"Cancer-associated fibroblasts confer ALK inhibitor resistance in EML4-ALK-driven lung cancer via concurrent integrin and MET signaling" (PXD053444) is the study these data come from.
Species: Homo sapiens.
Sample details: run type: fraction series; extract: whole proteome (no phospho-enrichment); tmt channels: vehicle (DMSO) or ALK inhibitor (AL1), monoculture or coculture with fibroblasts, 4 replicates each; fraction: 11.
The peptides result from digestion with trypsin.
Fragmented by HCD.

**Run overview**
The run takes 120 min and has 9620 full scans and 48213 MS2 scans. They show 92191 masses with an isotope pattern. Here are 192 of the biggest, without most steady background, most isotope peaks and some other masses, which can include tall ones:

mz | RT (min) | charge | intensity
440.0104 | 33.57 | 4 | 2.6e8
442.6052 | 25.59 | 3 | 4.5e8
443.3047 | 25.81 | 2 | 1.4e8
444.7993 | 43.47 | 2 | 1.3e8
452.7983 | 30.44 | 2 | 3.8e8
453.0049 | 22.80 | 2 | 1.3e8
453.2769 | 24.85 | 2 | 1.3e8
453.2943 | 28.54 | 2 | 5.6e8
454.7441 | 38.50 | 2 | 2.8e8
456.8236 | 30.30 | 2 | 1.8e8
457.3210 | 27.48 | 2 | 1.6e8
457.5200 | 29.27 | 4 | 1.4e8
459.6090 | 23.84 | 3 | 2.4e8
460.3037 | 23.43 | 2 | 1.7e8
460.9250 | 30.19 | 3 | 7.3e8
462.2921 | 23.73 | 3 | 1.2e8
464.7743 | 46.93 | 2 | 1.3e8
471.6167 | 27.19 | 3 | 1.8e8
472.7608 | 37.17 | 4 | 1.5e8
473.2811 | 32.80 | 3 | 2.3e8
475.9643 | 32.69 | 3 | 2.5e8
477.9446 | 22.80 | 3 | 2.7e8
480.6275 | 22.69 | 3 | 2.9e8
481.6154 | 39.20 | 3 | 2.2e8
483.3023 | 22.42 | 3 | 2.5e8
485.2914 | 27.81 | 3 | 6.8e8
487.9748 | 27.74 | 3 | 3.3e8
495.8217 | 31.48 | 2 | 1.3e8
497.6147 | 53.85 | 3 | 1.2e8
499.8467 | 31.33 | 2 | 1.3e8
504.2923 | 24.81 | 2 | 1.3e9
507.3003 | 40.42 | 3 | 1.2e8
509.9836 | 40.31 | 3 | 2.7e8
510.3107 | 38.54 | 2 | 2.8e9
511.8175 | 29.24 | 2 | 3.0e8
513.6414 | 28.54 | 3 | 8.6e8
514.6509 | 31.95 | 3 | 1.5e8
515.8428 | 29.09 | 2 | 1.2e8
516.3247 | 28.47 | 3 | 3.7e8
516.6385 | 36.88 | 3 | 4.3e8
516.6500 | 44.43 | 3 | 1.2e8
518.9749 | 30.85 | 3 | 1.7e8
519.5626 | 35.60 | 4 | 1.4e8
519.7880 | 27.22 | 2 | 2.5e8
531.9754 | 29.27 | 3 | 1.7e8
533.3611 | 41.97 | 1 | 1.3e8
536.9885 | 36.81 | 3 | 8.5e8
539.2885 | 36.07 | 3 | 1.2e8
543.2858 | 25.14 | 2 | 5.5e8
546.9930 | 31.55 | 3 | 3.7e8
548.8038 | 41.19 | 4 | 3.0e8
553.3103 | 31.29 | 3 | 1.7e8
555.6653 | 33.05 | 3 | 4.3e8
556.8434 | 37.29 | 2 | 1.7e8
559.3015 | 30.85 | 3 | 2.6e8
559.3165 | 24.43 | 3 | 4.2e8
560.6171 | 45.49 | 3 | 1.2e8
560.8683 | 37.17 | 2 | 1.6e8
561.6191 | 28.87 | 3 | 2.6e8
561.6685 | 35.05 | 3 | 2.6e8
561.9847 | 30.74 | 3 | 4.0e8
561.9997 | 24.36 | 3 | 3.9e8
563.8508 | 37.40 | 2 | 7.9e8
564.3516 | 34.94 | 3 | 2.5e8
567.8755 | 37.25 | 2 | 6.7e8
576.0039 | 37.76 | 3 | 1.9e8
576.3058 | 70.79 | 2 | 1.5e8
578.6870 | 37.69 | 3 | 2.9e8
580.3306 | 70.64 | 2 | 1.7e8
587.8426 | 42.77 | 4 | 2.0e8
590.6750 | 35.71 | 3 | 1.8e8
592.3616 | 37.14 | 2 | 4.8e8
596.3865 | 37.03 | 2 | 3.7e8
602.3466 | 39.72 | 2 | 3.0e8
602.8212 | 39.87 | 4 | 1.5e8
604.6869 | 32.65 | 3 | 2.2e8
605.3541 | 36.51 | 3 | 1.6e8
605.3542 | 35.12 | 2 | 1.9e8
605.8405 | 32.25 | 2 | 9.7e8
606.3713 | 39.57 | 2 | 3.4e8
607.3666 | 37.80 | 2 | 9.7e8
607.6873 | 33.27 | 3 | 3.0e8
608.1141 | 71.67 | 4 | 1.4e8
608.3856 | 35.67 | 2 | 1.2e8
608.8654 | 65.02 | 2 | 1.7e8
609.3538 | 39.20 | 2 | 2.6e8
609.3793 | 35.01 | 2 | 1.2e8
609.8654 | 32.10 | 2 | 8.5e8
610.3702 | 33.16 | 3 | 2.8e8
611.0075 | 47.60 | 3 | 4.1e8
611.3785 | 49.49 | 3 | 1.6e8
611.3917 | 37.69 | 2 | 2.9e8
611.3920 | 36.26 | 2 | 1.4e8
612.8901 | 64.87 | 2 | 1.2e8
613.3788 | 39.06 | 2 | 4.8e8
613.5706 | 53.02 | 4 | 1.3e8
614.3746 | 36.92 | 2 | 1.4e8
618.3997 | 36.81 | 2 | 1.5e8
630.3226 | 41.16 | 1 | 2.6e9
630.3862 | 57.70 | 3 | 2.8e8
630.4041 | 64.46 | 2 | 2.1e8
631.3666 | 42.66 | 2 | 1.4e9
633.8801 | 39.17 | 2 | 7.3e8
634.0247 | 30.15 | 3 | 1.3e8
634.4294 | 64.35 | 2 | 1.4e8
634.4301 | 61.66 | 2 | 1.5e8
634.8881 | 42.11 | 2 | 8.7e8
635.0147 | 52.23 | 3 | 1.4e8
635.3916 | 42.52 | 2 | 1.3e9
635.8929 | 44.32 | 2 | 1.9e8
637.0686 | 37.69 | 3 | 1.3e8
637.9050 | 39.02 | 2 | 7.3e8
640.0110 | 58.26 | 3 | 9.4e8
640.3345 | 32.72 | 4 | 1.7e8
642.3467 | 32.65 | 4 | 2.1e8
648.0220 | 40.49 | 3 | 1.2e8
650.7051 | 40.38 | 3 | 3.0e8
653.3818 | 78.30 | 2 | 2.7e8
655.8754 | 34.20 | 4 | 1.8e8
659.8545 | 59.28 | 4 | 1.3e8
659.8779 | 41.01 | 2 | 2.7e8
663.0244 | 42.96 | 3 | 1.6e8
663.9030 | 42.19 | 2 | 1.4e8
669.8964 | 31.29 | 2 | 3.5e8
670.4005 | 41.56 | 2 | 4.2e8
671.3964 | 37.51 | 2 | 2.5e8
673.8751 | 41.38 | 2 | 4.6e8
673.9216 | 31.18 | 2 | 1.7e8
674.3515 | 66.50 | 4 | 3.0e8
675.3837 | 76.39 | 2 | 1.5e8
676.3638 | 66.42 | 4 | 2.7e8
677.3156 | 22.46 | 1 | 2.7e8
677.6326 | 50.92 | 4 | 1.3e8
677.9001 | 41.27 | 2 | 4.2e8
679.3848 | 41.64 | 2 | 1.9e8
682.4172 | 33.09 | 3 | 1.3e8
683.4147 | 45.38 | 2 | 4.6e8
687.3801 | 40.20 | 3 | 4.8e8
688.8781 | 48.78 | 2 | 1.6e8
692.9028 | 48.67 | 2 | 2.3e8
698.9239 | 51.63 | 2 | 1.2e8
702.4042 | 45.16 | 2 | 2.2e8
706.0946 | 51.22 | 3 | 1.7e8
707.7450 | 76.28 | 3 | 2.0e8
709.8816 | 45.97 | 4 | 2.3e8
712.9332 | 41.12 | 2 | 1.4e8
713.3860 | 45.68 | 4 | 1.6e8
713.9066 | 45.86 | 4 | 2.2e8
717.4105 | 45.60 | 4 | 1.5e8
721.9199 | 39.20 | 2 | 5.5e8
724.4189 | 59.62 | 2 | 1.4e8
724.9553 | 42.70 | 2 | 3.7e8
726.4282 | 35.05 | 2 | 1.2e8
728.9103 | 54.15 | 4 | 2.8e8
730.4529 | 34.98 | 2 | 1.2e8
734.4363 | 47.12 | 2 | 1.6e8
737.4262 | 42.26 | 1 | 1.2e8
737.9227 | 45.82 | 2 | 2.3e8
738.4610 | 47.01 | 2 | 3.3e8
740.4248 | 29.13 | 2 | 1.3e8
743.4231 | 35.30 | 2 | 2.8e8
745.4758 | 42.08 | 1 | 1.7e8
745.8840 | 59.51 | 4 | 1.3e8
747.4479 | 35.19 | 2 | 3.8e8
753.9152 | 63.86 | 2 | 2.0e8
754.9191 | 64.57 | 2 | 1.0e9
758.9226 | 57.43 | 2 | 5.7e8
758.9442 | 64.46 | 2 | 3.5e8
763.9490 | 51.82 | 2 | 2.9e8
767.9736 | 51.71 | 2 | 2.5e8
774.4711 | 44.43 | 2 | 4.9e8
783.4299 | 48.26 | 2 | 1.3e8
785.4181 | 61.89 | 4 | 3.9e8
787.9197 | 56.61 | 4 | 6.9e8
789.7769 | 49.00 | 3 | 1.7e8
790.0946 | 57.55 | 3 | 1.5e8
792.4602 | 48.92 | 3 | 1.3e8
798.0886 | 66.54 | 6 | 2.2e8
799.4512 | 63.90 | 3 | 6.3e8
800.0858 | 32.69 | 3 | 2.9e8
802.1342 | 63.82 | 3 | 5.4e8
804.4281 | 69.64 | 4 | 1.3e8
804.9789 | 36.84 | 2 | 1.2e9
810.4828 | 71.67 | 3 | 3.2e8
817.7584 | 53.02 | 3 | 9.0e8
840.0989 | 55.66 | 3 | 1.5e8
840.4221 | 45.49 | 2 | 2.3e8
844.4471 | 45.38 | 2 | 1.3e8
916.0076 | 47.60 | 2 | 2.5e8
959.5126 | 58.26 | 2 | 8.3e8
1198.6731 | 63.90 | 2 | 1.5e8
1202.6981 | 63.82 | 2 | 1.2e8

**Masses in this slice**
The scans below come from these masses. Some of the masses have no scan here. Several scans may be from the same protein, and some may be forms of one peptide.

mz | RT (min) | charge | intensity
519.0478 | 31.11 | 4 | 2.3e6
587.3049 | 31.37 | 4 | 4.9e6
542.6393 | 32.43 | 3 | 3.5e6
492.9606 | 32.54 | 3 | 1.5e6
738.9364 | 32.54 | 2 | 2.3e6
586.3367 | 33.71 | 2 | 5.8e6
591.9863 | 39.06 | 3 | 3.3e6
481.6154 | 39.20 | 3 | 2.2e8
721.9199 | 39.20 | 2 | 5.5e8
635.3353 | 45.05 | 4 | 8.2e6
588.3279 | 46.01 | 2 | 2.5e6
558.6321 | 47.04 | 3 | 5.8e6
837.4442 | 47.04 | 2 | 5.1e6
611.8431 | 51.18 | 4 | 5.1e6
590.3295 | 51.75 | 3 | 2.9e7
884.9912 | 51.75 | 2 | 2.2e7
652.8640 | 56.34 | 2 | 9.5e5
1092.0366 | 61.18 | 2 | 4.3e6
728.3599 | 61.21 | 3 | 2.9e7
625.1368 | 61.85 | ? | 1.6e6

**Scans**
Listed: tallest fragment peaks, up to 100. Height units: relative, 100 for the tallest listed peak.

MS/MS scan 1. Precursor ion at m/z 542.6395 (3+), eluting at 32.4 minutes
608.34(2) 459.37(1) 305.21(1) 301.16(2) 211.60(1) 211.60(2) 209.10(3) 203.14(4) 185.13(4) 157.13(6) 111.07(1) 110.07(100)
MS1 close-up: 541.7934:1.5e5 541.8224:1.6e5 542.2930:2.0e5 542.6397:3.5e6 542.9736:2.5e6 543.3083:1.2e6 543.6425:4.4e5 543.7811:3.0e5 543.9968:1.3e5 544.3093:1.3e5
Annotation:
203.14,y2
608.34,b8++
185.13,y2-H2O
209.10,internal HA
110.07,Imm-H
305.21,intact tag
Call: [TMTpro]-LRQENGNVHAIA
Estimated confidence: 60%
Protein: Amphiregulin (AREG, P15514), if the peptide is right

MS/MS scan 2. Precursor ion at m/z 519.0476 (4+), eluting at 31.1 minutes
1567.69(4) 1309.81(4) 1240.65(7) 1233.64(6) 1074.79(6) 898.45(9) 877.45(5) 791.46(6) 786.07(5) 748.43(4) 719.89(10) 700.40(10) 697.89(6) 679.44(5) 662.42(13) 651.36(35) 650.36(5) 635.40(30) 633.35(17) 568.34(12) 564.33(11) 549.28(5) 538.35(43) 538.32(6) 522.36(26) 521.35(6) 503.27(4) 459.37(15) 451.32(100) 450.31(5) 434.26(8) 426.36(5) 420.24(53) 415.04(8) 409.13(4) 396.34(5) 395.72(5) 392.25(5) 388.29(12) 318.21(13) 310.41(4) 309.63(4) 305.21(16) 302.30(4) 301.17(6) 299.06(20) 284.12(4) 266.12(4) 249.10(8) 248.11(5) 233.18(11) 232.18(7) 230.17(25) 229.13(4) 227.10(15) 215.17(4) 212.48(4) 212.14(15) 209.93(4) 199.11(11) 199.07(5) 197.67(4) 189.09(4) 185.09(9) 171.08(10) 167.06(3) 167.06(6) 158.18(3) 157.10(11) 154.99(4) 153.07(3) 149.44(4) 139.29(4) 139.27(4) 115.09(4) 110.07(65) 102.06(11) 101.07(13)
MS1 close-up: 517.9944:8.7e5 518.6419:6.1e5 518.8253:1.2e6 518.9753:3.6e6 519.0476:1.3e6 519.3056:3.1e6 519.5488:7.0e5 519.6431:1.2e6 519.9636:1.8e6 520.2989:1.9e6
Annotation:
451.32,y1
538.35,y2
635.40,y3
318.21,y3++
434.26,b1
651.36,b8++
719.89,b9++
697.89,y9-H2O++
101.07,Imm-Q
102.06,Imm-E
110.07,Imm-H
305.21,intact tag
Call: [TMTpro]-EVQQIRDQHPSK[TMTpro]
Estimated confidence: 90%
Protein: Microtubule-associated protein 1 light chain 3 alpha (MAP1LC3A, Q9H492)

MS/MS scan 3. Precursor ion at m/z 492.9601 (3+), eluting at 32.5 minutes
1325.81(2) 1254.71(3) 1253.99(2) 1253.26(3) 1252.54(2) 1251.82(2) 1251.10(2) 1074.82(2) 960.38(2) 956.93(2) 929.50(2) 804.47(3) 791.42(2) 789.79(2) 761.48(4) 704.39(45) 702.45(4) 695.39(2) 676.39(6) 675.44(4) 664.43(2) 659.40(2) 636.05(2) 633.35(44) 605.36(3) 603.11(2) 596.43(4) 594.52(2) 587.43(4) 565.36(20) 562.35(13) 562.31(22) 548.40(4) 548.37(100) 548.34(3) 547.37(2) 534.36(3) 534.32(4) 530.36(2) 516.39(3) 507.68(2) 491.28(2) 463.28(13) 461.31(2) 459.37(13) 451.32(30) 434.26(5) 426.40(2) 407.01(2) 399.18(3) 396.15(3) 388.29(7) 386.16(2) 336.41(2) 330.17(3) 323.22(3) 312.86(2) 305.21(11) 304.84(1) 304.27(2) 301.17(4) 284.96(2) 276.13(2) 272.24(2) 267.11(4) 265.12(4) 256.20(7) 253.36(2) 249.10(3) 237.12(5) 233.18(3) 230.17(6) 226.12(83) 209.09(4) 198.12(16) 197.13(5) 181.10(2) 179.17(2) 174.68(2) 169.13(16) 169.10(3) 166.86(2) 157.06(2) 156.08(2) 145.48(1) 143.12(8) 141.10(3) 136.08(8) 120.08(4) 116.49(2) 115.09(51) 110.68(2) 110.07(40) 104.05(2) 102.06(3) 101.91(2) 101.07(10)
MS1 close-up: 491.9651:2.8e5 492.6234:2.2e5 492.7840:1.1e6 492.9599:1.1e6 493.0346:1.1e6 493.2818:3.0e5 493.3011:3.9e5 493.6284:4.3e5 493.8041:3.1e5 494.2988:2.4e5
Annotation:
451.32,y1
548.37,y2
434.26,b1
491.28,b2
562.31,b3
633.35,b4
704.39,b5
929.50,b7
530.36,y2-H2O
659.40,y3-NH3
463.28,a2
534.32,a3
605.36,a4
676.39,a5
101.07,Imm-Q
102.06,Imm-E
305.21,intact tag
Call: [TMTpro]-EGAAAPQPK[TMTpro]
Estimated confidence: 99%
Protein: Inactive rhomboid protein 1 (RHBDF1, Q96CC6)
Probably co-isolated: [TMTpro]-TGVIEHEHPVNK[TMTpro] (4+), giving b3 562.35, y2 565.36, y3 664.43, b4 675.44, y4 761.48, b5 804.47

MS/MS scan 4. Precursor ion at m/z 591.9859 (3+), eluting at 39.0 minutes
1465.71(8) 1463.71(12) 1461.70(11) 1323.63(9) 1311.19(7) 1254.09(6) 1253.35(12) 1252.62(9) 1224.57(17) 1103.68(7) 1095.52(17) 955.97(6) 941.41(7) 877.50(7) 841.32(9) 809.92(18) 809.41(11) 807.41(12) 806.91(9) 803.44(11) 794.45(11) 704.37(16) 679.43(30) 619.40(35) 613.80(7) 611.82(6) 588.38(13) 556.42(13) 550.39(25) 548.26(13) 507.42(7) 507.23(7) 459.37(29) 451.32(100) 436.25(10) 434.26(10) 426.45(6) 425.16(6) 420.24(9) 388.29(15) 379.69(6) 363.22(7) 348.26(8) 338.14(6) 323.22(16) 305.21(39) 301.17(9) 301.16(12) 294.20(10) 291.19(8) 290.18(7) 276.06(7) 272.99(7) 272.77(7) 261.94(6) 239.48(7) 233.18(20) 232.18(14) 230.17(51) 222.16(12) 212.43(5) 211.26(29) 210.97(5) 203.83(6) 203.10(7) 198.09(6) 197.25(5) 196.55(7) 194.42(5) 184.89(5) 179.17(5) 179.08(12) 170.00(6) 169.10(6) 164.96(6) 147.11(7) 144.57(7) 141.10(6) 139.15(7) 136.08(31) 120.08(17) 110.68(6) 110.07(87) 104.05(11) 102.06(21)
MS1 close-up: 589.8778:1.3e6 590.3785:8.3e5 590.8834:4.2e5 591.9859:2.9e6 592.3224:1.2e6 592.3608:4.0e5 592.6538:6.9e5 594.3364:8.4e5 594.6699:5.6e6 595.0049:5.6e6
Annotation:
451.32,y1
550.39,y2
679.43,y3
794.45,y4
436.25,b1
1095.52,b6
548.26,b6++
1224.57,b7
1323.63,b8
704.37,b3-NH3
803.44,b4-NH3
102.06,Imm-E
104.05,Imm-M
305.21,intact tag
Call: [TMTpro]-MREVC[Carbamidomethyl]DEVK[TMTpro]
Estimated confidence: 98%
Protein: Serine hydroxymethyltransferase, mitochondrial (SHMT2, P34897)

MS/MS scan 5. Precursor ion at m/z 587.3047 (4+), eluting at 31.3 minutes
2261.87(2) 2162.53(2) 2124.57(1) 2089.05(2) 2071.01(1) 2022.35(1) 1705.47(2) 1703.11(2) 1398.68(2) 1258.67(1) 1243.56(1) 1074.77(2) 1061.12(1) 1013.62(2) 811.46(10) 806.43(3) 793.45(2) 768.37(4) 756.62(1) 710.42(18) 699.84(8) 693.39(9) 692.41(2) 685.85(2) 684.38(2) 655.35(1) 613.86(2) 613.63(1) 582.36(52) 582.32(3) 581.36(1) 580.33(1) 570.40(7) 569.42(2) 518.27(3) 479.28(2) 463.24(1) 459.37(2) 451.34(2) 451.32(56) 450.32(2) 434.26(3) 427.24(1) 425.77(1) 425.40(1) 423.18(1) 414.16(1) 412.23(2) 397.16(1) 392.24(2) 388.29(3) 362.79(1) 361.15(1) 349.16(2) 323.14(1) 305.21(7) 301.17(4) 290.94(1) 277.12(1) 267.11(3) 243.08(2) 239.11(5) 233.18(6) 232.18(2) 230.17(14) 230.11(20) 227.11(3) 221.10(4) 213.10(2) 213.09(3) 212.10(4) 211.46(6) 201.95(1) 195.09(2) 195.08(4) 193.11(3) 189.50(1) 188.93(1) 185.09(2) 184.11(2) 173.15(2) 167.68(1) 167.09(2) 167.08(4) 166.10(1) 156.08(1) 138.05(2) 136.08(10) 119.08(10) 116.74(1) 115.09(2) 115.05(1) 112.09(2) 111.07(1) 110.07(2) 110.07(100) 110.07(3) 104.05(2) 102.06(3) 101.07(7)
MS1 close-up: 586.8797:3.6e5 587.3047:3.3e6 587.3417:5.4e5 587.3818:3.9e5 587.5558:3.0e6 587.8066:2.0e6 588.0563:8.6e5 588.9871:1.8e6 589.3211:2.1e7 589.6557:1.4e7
Annotation:
451.32,y1
582.36,y2
710.42,y3
811.46,y4
392.24,b1
479.28,b2
580.33,b3
412.23,b5++
518.27,b7++
1398.68,b10
699.84,b10++
768.37,b11++
692.41,y3-H2O
693.39,y3-NH3
793.45,y4-H2O
806.43,b5-NH3
185.09,internal PD-CO
212.10,internal TQ-H2O
213.09,internal PD
221.10,internal HT-H2O
230.11,internal TQ
239.11,internal HT
267.11,internal EH
361.15,internal TQM
101.07,Imm-Q
102.06,Imm-E
104.05,Imm-M
110.07,Imm-H
112.09,Imm-R-NH3
136.08,Imm-Y
305.21,intact tag
Call: [TMTpro]-SSTSRPDAYEHTQMK[TMTpro]
Estimated confidence: 99%
Protein: B-cell receptor-associated protein 29 (BCAP29, Q9UHQ4)

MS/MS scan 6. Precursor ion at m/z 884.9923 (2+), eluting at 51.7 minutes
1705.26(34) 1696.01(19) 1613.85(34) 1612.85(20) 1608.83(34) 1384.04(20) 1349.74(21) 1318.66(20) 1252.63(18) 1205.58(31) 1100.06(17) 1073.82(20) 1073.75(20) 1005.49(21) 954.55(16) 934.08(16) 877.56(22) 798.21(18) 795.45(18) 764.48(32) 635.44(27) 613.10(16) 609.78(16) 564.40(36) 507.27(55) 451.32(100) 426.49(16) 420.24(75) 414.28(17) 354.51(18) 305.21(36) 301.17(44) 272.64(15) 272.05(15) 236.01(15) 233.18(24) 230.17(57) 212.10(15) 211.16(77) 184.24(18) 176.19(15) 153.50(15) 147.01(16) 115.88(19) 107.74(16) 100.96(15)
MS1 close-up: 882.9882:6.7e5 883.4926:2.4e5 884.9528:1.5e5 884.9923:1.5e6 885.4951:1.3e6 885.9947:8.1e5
Annotation:
451.32,y1
564.40,y2
635.44,y3
764.48,y4
877.56,y5
1349.74,y9
420.24,b1
507.27,b2
1005.49,b6
1205.58,b8
1318.66,b9
305.21,intact tag
Call: [TMTpro]-DSPC[Carbamidomethyl]QLEALK[TMTpro]
Estimated confidence: 99%
Protein: Ribonuclease inhibitor (RNH1, P13489)

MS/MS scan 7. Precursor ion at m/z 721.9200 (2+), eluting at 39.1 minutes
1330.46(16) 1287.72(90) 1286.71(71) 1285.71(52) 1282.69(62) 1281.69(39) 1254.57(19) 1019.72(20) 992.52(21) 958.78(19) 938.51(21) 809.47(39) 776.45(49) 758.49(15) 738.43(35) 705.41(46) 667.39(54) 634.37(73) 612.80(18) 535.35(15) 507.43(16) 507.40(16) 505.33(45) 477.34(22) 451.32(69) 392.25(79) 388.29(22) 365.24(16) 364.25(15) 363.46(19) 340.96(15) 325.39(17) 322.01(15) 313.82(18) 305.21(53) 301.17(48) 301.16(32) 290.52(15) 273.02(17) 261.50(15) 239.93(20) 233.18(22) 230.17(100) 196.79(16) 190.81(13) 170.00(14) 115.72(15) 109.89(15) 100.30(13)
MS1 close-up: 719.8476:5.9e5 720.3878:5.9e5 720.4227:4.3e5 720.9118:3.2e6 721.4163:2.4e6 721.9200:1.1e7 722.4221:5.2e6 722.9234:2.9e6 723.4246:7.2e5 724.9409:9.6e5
Annotation:
451.32,y1
667.39,y3
738.43,y4
809.47,y5
938.51,y6
392.25,b1
505.33,b2
634.37,b3
705.41,b4
776.45,b5
992.52,b7
364.25,a1
477.34,a2
305.21,intact tag
Call: [TMTpro]-SLEAASEK[TMTpro]
Estimated confidence: 99%
Protein: Tropomyosin alpha-4 chain (TPM4, P67936)

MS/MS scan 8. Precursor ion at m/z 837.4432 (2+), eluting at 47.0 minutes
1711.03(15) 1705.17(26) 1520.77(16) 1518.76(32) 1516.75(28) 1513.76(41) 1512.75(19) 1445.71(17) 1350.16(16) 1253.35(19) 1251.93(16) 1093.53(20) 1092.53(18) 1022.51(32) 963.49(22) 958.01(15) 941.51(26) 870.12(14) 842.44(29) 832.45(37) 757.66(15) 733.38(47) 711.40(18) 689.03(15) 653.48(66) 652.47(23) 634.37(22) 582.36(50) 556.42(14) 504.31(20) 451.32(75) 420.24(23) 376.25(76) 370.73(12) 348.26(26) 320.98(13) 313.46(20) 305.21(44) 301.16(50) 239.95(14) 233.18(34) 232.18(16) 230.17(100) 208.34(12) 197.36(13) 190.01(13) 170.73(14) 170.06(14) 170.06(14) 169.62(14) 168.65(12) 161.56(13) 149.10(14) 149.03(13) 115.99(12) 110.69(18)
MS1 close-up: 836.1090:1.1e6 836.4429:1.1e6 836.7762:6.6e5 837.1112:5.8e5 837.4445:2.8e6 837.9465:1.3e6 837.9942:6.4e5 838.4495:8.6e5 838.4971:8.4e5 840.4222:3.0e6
Annotation:
451.32,y1
582.36,y2
711.40,y3
842.44,y4
941.51,y5
376.25,b1
504.31,b2
733.38,b4
832.45,b5
963.49,b6
1092.53,b7
348.26,a1
305.21,intact tag
1093.53,b7 M+1
Call: [TMTpro]-AQNDVMEMK[TMTpro]
Estimated confidence: 99%
Protein: B-cell receptor-associated protein 29 (BCAP29, Q9UHQ4)

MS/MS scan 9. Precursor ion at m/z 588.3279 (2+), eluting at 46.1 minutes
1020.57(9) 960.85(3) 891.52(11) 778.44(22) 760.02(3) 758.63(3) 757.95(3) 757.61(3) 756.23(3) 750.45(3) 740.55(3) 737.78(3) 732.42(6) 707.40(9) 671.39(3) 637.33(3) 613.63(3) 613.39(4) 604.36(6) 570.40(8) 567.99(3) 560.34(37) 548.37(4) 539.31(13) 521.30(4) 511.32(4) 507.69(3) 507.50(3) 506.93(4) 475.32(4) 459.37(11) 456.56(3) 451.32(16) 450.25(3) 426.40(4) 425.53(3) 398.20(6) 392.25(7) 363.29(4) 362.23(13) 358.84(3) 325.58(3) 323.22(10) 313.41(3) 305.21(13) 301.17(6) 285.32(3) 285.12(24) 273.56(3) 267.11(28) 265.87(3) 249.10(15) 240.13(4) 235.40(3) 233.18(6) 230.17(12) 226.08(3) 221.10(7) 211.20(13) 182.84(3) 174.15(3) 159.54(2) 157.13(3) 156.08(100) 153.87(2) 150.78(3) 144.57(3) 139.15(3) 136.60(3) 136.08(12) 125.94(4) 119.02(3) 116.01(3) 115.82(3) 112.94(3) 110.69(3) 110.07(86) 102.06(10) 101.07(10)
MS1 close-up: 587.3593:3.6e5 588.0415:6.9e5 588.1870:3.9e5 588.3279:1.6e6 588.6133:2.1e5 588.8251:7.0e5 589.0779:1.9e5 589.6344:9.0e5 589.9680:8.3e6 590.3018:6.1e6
Annotation:
156.08,y1
285.12,y2
398.20,y3
637.33,y6
392.25,b1
539.31,b2
707.40,b4
778.44,b5
891.52,b6
1020.57,b7
267.11,y2-H2O
521.30,b2-H2O
511.32,a2
240.13,internal PAA
102.06,Imm-E
110.07,Imm-H
305.21,intact tag
Call: [TMTpro]-SFPAAIEH
Estimated confidence: 90%
Protein: Ubiquitin-like modifier-activating enzyme 6 (UBA6, A0AVT1)

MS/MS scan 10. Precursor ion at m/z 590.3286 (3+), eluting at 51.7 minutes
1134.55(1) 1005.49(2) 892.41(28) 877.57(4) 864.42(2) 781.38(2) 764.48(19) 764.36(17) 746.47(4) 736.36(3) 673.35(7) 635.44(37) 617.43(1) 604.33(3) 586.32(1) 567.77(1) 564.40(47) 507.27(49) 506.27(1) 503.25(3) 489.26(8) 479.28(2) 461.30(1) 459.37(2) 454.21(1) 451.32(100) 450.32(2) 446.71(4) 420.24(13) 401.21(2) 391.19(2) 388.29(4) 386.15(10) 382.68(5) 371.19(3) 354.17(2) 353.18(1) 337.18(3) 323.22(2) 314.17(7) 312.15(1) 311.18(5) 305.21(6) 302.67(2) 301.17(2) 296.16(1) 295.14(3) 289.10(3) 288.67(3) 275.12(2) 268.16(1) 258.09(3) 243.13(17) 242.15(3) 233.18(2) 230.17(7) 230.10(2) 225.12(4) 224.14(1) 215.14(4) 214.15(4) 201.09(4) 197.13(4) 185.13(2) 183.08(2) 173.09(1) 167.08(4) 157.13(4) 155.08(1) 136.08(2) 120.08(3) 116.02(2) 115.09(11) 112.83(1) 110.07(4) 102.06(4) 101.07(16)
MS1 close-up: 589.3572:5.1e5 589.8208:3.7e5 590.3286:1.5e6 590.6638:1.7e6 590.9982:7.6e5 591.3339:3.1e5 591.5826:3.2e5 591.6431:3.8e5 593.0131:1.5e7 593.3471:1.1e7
The same neutral mass as scan 6, in a different charge state and at about the same time. Recurring here: that scan's b1, b2, b6, y1, y2, y3, y4 and y5.
Annotation:
451.32,y1
564.40,y2
635.44,y3
764.48,y4
877.57,y5
420.24,b1
507.27,b2
604.33,b3
764.36,b4
892.41,b5
1005.49,b6
1134.55,b7
617.43,y3-H2O
746.47,y4-H2O
489.26,b2-H2O
586.32,b3-H2O
479.28,a2
736.36,a4
864.42,a5
157.13,internal AL-CO
173.09,internal EA-CO
183.08,internal EA-H2O
185.13,internal AL
201.09,internal EA
214.15,internal QL-CO
215.14,internal LE-CO
225.12,internal LE-H2O
230.10,internal PC[Carbamidomethyl]-CO
242.15,internal QL
243.13,internal LE
258.09,internal PC[Carbamidomethyl]
289.10,internal C[Carbamidomethyl]Q
296.16,internal LEA-H2O
314.17,internal LEA
353.18,internal QLE-H2O
371.19,internal QLE
386.15,internal PC[Carbamidomethyl]Q
101.07,Imm-Q
102.06,Imm-E
305.21,intact tag
Call: [TMTpro]-DSPC[Carbamidomethyl]QLEALK[TMTpro]
Estimated confidence: 99%
Protein: Ribonuclease inhibitor (RNH1, P13489)

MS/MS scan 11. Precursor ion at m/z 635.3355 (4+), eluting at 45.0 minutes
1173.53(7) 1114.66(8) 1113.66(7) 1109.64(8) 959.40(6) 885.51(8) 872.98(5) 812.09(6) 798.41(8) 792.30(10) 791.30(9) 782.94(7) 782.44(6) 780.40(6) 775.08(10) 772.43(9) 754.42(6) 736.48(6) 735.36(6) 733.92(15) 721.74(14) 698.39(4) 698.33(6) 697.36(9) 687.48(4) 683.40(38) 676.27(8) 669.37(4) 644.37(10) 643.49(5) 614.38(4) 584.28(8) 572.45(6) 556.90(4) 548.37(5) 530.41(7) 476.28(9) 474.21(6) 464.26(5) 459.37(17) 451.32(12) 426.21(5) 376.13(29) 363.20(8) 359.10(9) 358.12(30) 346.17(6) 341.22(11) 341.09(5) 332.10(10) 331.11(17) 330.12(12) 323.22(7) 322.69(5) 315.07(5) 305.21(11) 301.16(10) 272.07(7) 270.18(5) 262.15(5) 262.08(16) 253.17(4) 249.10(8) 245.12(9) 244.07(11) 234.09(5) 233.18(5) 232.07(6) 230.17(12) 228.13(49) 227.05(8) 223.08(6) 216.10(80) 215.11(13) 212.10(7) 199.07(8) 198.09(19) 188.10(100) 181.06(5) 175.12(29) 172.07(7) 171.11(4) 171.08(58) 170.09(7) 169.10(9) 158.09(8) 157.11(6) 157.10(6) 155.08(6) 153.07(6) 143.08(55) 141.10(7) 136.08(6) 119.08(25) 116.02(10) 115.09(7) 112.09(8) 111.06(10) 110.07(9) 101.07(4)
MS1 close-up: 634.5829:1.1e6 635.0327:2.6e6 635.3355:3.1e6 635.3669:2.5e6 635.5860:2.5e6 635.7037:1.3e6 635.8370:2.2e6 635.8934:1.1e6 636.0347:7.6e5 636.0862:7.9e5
Annotation:
175.12,y1
262.15,y2
363.20,y3
476.28,y4
644.37,y6
322.69,y6++
772.43,y8
885.51,y9
683.40,y14++
733.92,y15++
721.74,y22+++
775.08,y23+++
216.10,b2
376.13,b3
959.40,b9
1173.53,b11
157.11,y1-H2O
158.09,y1-NH3
245.12,y2-NH3
346.17,y3-NH3
754.42,y8-H2O
198.09,b2-H2O
199.07,b2-NH3
358.12,b3-H2O
359.10,b3-NH3
188.10,a2
141.10,internal AP-CO
155.08,internal PG
169.10,internal AP
171.11,internal GL
212.10,internal PGG
228.13,internal GGL
234.09,internal TC[Carbamidomethyl]-CO
244.07,internal TC[Carbamidomethyl]-H2O
262.08,internal TC[Carbamidomethyl]
426.21,internal PGDR
584.28,internal PGDRSA
112.09,Imm-R-NH3
Call: NTC[Carbamidomethyl]PGDRSAITPGGLRLGAPALTSR
Estimated confidence: 99%
Protein: Serine hydroxymethyltransferase, mitochondrial (SHMT2, P34897)

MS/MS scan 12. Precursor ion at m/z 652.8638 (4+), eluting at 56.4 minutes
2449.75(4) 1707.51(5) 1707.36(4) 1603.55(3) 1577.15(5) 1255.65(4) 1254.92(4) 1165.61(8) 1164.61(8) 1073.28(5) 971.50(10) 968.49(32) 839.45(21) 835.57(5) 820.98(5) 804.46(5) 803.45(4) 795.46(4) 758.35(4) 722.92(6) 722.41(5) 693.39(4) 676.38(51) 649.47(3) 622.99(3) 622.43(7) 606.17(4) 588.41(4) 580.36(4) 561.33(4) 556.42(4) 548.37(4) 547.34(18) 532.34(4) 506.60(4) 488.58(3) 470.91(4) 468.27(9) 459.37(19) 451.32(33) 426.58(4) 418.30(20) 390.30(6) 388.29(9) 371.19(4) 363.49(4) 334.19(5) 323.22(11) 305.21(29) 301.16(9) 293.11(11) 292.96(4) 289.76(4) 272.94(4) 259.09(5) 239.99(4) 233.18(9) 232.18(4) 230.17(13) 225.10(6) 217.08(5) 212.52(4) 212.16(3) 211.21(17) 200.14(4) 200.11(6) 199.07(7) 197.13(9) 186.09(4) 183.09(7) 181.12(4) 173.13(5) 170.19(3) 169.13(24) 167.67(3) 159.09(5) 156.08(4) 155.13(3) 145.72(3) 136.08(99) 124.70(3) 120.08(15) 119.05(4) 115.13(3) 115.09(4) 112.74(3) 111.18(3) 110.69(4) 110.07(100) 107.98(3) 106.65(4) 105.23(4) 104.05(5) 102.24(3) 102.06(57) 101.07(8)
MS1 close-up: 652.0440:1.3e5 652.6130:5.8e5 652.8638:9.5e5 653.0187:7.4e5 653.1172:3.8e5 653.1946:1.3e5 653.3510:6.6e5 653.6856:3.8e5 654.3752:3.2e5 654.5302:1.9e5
Annotation:
451.32,y1
722.41,y9++
418.30,b1
547.34,b2
676.38,b3
839.45,b4
968.49,b5
1164.61,b7
390.30,a1
169.13,internal PV-CO
197.13,internal PV
225.10,internal HS
259.09,internal EE
293.11,internal EY
334.19,internal PVH
371.19,internal ELQ
101.07,Imm-Q
102.06,Imm-E
110.07,Imm-H
136.08,Imm-Y
305.21,intact tag
722.92,y9++ M+1
1165.61,b7 M+1
Call: [TMTpro]-IEEYEPVHSLEELQRK[TMTpro] picked at isotope +1
Estimated confidence: 80%
Protein: Cell surface hyaluronidase CEMIP2 (CEMIP2, Q9UHN6), if the peptide is right

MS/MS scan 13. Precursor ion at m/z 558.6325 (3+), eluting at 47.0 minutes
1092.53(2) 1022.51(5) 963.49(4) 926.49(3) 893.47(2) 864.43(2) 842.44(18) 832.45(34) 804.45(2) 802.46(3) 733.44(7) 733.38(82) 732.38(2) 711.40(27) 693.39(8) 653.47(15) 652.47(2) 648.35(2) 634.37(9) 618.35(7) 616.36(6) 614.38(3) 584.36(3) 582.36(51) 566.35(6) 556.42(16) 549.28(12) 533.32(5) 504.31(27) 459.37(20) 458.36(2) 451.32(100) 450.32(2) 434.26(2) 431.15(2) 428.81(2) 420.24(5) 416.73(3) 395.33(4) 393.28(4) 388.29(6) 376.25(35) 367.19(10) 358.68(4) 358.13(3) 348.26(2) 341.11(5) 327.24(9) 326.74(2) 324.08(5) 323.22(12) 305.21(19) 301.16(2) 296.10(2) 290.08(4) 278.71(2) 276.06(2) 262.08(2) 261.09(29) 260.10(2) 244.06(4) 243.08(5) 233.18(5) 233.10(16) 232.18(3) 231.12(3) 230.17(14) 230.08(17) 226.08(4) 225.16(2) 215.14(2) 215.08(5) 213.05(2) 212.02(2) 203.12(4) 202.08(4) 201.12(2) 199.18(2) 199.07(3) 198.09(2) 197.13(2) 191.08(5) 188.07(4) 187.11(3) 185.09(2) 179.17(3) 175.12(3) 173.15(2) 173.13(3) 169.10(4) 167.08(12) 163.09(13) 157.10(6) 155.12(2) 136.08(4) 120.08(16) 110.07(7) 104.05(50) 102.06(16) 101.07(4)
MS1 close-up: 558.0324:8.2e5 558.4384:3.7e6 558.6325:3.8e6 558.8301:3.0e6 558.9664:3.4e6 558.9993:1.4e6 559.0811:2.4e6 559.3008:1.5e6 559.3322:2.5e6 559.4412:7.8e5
Same neutral mass as scan 8, in a different charge state and at about the same time. Shared peaks include that scan's b4, b5, b6, b7, y1, y2, y3 and y4.
Annotation:
451.32,y1
582.36,y2
711.40,y3
842.44,y4
376.25,b1
504.31,b2
618.35,b3
733.38,b4
832.45,b5
963.49,b6
1092.53,b7
693.39,y3-H2O
348.26,a1
804.45,a5
202.08,internal ND-CO
203.12,internal VM-CO
230.08,internal ND
231.12,internal VM
233.10,internal ME-CO
243.08,internal ME-H2O
261.09,internal ME
358.13,internal QND
101.07,Imm-Q
102.06,Imm-E
104.05,Imm-M
305.21,intact tag
Call: [TMTpro]-AQNDVMEMK[TMTpro]
Estimated confidence: 99%
Protein: B-cell receptor-associated protein 29 (BCAP29, Q9UHQ4)

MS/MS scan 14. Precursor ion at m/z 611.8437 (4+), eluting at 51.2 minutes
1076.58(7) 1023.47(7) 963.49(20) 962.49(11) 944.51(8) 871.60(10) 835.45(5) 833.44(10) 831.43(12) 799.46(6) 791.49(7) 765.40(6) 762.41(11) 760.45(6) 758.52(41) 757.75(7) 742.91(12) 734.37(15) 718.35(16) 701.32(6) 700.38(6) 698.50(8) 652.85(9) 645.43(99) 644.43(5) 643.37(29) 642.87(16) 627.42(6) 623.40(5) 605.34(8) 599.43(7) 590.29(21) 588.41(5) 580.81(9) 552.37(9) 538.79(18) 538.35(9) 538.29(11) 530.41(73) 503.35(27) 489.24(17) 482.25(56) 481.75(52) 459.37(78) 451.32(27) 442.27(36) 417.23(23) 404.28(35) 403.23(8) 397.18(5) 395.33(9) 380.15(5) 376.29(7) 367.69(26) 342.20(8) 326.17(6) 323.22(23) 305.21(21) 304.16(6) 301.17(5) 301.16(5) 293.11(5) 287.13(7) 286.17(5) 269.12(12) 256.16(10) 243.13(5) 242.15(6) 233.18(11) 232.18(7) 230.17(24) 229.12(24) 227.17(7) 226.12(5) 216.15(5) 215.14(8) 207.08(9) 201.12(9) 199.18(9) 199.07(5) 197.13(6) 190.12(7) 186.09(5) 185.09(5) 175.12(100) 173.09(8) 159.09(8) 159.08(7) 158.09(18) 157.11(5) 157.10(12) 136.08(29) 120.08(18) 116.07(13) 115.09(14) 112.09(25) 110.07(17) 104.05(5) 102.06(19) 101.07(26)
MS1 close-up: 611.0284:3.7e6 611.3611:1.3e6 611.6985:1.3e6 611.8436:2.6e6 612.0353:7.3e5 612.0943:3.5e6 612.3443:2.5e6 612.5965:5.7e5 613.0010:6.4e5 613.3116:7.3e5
Annotation:
175.12,y1
304.16,y2
489.24,y4
590.29,y5
718.35,y6
831.43,y7
944.51,y8
642.87,y11++
700.38,y12++
404.28,b1
503.35,b2
760.45,b4
580.81,b7++
157.11,y1-H2O
158.09,y1-NH3
287.13,y2-NH3
701.32,y6-NH3
376.29,a1
101.07,Imm-Q
102.06,Imm-E
112.09,Imm-R-NH3
305.21,intact tag
Call: [TMTpro]-VVQEREDALRLLQTGQER
Estimated confidence: 99%
Protein: Large ribosomal subunit protein uL29m (MRPL47, Q9HD33)

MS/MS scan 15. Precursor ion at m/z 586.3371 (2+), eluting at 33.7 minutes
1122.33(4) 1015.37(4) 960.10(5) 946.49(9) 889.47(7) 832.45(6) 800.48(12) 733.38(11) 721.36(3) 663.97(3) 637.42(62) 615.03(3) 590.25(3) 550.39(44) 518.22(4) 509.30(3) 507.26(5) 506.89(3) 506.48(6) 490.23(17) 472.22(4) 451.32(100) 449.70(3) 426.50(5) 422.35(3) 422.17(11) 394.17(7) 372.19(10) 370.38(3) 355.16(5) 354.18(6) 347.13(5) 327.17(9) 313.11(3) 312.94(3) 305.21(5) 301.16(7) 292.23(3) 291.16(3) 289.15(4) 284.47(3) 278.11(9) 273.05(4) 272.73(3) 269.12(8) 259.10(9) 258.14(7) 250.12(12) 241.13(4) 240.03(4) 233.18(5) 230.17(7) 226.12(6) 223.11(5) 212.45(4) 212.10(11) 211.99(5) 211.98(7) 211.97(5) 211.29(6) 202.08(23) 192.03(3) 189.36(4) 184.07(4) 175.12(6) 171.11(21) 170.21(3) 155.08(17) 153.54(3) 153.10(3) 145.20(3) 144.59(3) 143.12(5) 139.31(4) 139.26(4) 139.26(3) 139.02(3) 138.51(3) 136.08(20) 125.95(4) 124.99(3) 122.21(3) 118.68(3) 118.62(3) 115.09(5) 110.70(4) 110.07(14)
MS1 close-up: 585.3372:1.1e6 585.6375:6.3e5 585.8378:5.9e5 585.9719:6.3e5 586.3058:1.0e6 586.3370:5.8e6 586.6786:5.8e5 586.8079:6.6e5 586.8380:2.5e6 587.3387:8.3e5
Annotation: no assignments
Call: no confident match

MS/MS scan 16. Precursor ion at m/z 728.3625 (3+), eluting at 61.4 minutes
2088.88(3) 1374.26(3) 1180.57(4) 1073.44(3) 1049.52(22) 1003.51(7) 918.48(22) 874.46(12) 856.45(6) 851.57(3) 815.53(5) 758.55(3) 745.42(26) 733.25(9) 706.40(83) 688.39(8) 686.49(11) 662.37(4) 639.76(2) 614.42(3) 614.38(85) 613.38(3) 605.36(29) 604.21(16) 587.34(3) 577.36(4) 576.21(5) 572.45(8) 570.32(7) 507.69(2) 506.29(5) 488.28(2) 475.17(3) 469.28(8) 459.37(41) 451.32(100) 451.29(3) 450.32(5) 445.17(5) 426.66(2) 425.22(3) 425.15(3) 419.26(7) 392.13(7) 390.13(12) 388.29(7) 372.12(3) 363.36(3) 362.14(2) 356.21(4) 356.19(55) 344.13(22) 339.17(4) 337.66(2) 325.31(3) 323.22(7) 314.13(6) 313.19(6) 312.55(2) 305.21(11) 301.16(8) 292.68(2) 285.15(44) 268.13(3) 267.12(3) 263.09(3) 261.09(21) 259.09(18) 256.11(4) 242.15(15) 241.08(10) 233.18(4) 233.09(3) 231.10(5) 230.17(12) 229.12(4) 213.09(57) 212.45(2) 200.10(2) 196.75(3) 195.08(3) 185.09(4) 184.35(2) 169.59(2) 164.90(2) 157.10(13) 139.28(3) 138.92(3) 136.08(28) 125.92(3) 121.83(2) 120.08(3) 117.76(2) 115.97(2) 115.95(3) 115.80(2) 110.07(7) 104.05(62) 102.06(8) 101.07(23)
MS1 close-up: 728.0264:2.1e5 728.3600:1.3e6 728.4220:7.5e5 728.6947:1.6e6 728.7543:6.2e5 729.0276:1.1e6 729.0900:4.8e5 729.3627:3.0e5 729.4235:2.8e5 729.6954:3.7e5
Annotation:
451.32,y1
614.38,y2
745.42,y3
874.46,y4
1003.51,y5
419.26,b1
506.29,b2
605.36,b3
706.40,b4
918.48,b6
1049.52,b7
1180.57,b8
856.45,y4-H2O
488.28,b2-H2O
587.34,b3-H2O
688.39,b4-H2O
577.36,a3
185.09,internal PD-CO
213.09,internal PD
231.10,internal EE-CO
233.09,internal ME-CO
241.08,internal EE-H2O
259.09,internal EE
261.09,internal ME
263.09,internal MM
314.13,internal TPD
344.13,internal PDM
372.12,internal MEE-H2O
390.13,internal MEE
392.13,internal MME
445.17,internal TPDM
475.17,internal PDMM
604.21,internal PDMME
733.25,internal PDMMEE
102.06,Imm-E
104.05,Imm-M
136.08,Imm-Y
305.21,intact tag
Call: [TMTpro]-NSVTPDMMEEMYK[TMTpro]
Estimated confidence: 99%
Protein: Large ribosomal subunit protein uL18 (RPL5, P46777)

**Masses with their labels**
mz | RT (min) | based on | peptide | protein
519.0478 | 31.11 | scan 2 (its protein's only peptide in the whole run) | [TMTpro]-EVQQIRDQHPSK[TMTpro] | MAP1LC3A (rests on one peptide)
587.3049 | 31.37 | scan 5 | [TMTpro]-SSTSRPDAYEHTQMK[TMTpro] | BCAP29
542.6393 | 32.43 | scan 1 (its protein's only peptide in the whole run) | [TMTpro]-LRQENGNVHAIA (uncertain) | AREG, if the peptide is right (rests on one peptide)
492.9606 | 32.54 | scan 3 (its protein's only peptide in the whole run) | [TMTpro]-EGAAAPQPK[TMTpro] | RHBDF1 (rests on one peptide)
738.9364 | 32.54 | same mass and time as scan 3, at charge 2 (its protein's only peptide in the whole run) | [TMTpro]-EGAAAPQPK[TMTpro] | RHBDF1 (rests on one peptide)
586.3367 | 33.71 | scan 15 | unknown | -
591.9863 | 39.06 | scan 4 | [TMTpro]-MREVC[Carbamidomethyl]DEVK[TMTpro] | SHMT2
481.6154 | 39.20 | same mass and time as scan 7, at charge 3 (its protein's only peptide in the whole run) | [TMTpro]-SLEAASEK[TMTpro] | TPM4 (rests on one peptide)
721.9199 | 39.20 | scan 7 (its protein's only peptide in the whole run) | [TMTpro]-SLEAASEK[TMTpro] | TPM4 (rests on one peptide)
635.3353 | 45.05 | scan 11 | NTC[Carbamidomethyl]PGDRSAITPGGLRLGAPALTSR | SHMT2
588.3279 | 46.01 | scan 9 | [TMTpro]-SFPAAIEH | UBA6
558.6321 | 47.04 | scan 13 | [TMTpro]-AQNDVMEMK[TMTpro] | BCAP29
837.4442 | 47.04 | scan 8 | [TMTpro]-AQNDVMEMK[TMTpro] | BCAP29
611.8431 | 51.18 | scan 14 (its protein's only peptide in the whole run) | [TMTpro]-VVQEREDALRLLQTGQER | MRPL47 (rests on one peptide)
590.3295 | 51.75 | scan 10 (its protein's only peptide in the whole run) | [TMTpro]-DSPC[Carbamidomethyl]QLEALK[TMTpro] | RNH1 (rests on one peptide)
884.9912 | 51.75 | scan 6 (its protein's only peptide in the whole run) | [TMTpro]-DSPC[Carbamidomethyl]QLEALK[TMTpro] | RNH1 (rests on one peptide)
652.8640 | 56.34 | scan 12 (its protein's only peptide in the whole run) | [TMTpro]-IEEYEPVHSLEELQRK[TMTpro] picked at isotope +1 (uncertain) | CEMIP2, if the peptide is right (rests on one peptide)
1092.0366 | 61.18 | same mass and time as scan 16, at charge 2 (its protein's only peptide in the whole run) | [TMTpro]-NSVTPDMMEEMYK[TMTpro] | RPL5 (rests on one peptide)
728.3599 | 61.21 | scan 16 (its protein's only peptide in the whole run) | [TMTpro]-NSVTPDMMEEMYK[TMTpro] | RPL5 (rests on one peptide)
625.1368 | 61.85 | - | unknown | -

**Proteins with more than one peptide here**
- Scans 4 and 11: 2 peptides of Serine hydroxymethyltransferase, mitochondrial (SHMT2, P34897). These scans cover residues 237-245 and 410-434 of its 504 residues.
- Scans 5, 8 and 13: 2 peptides of B-cell receptor-associated protein 29 (BCAP29, Q9UHQ4). These scans cover residues 82-96 and 201-209 of its 241 residues.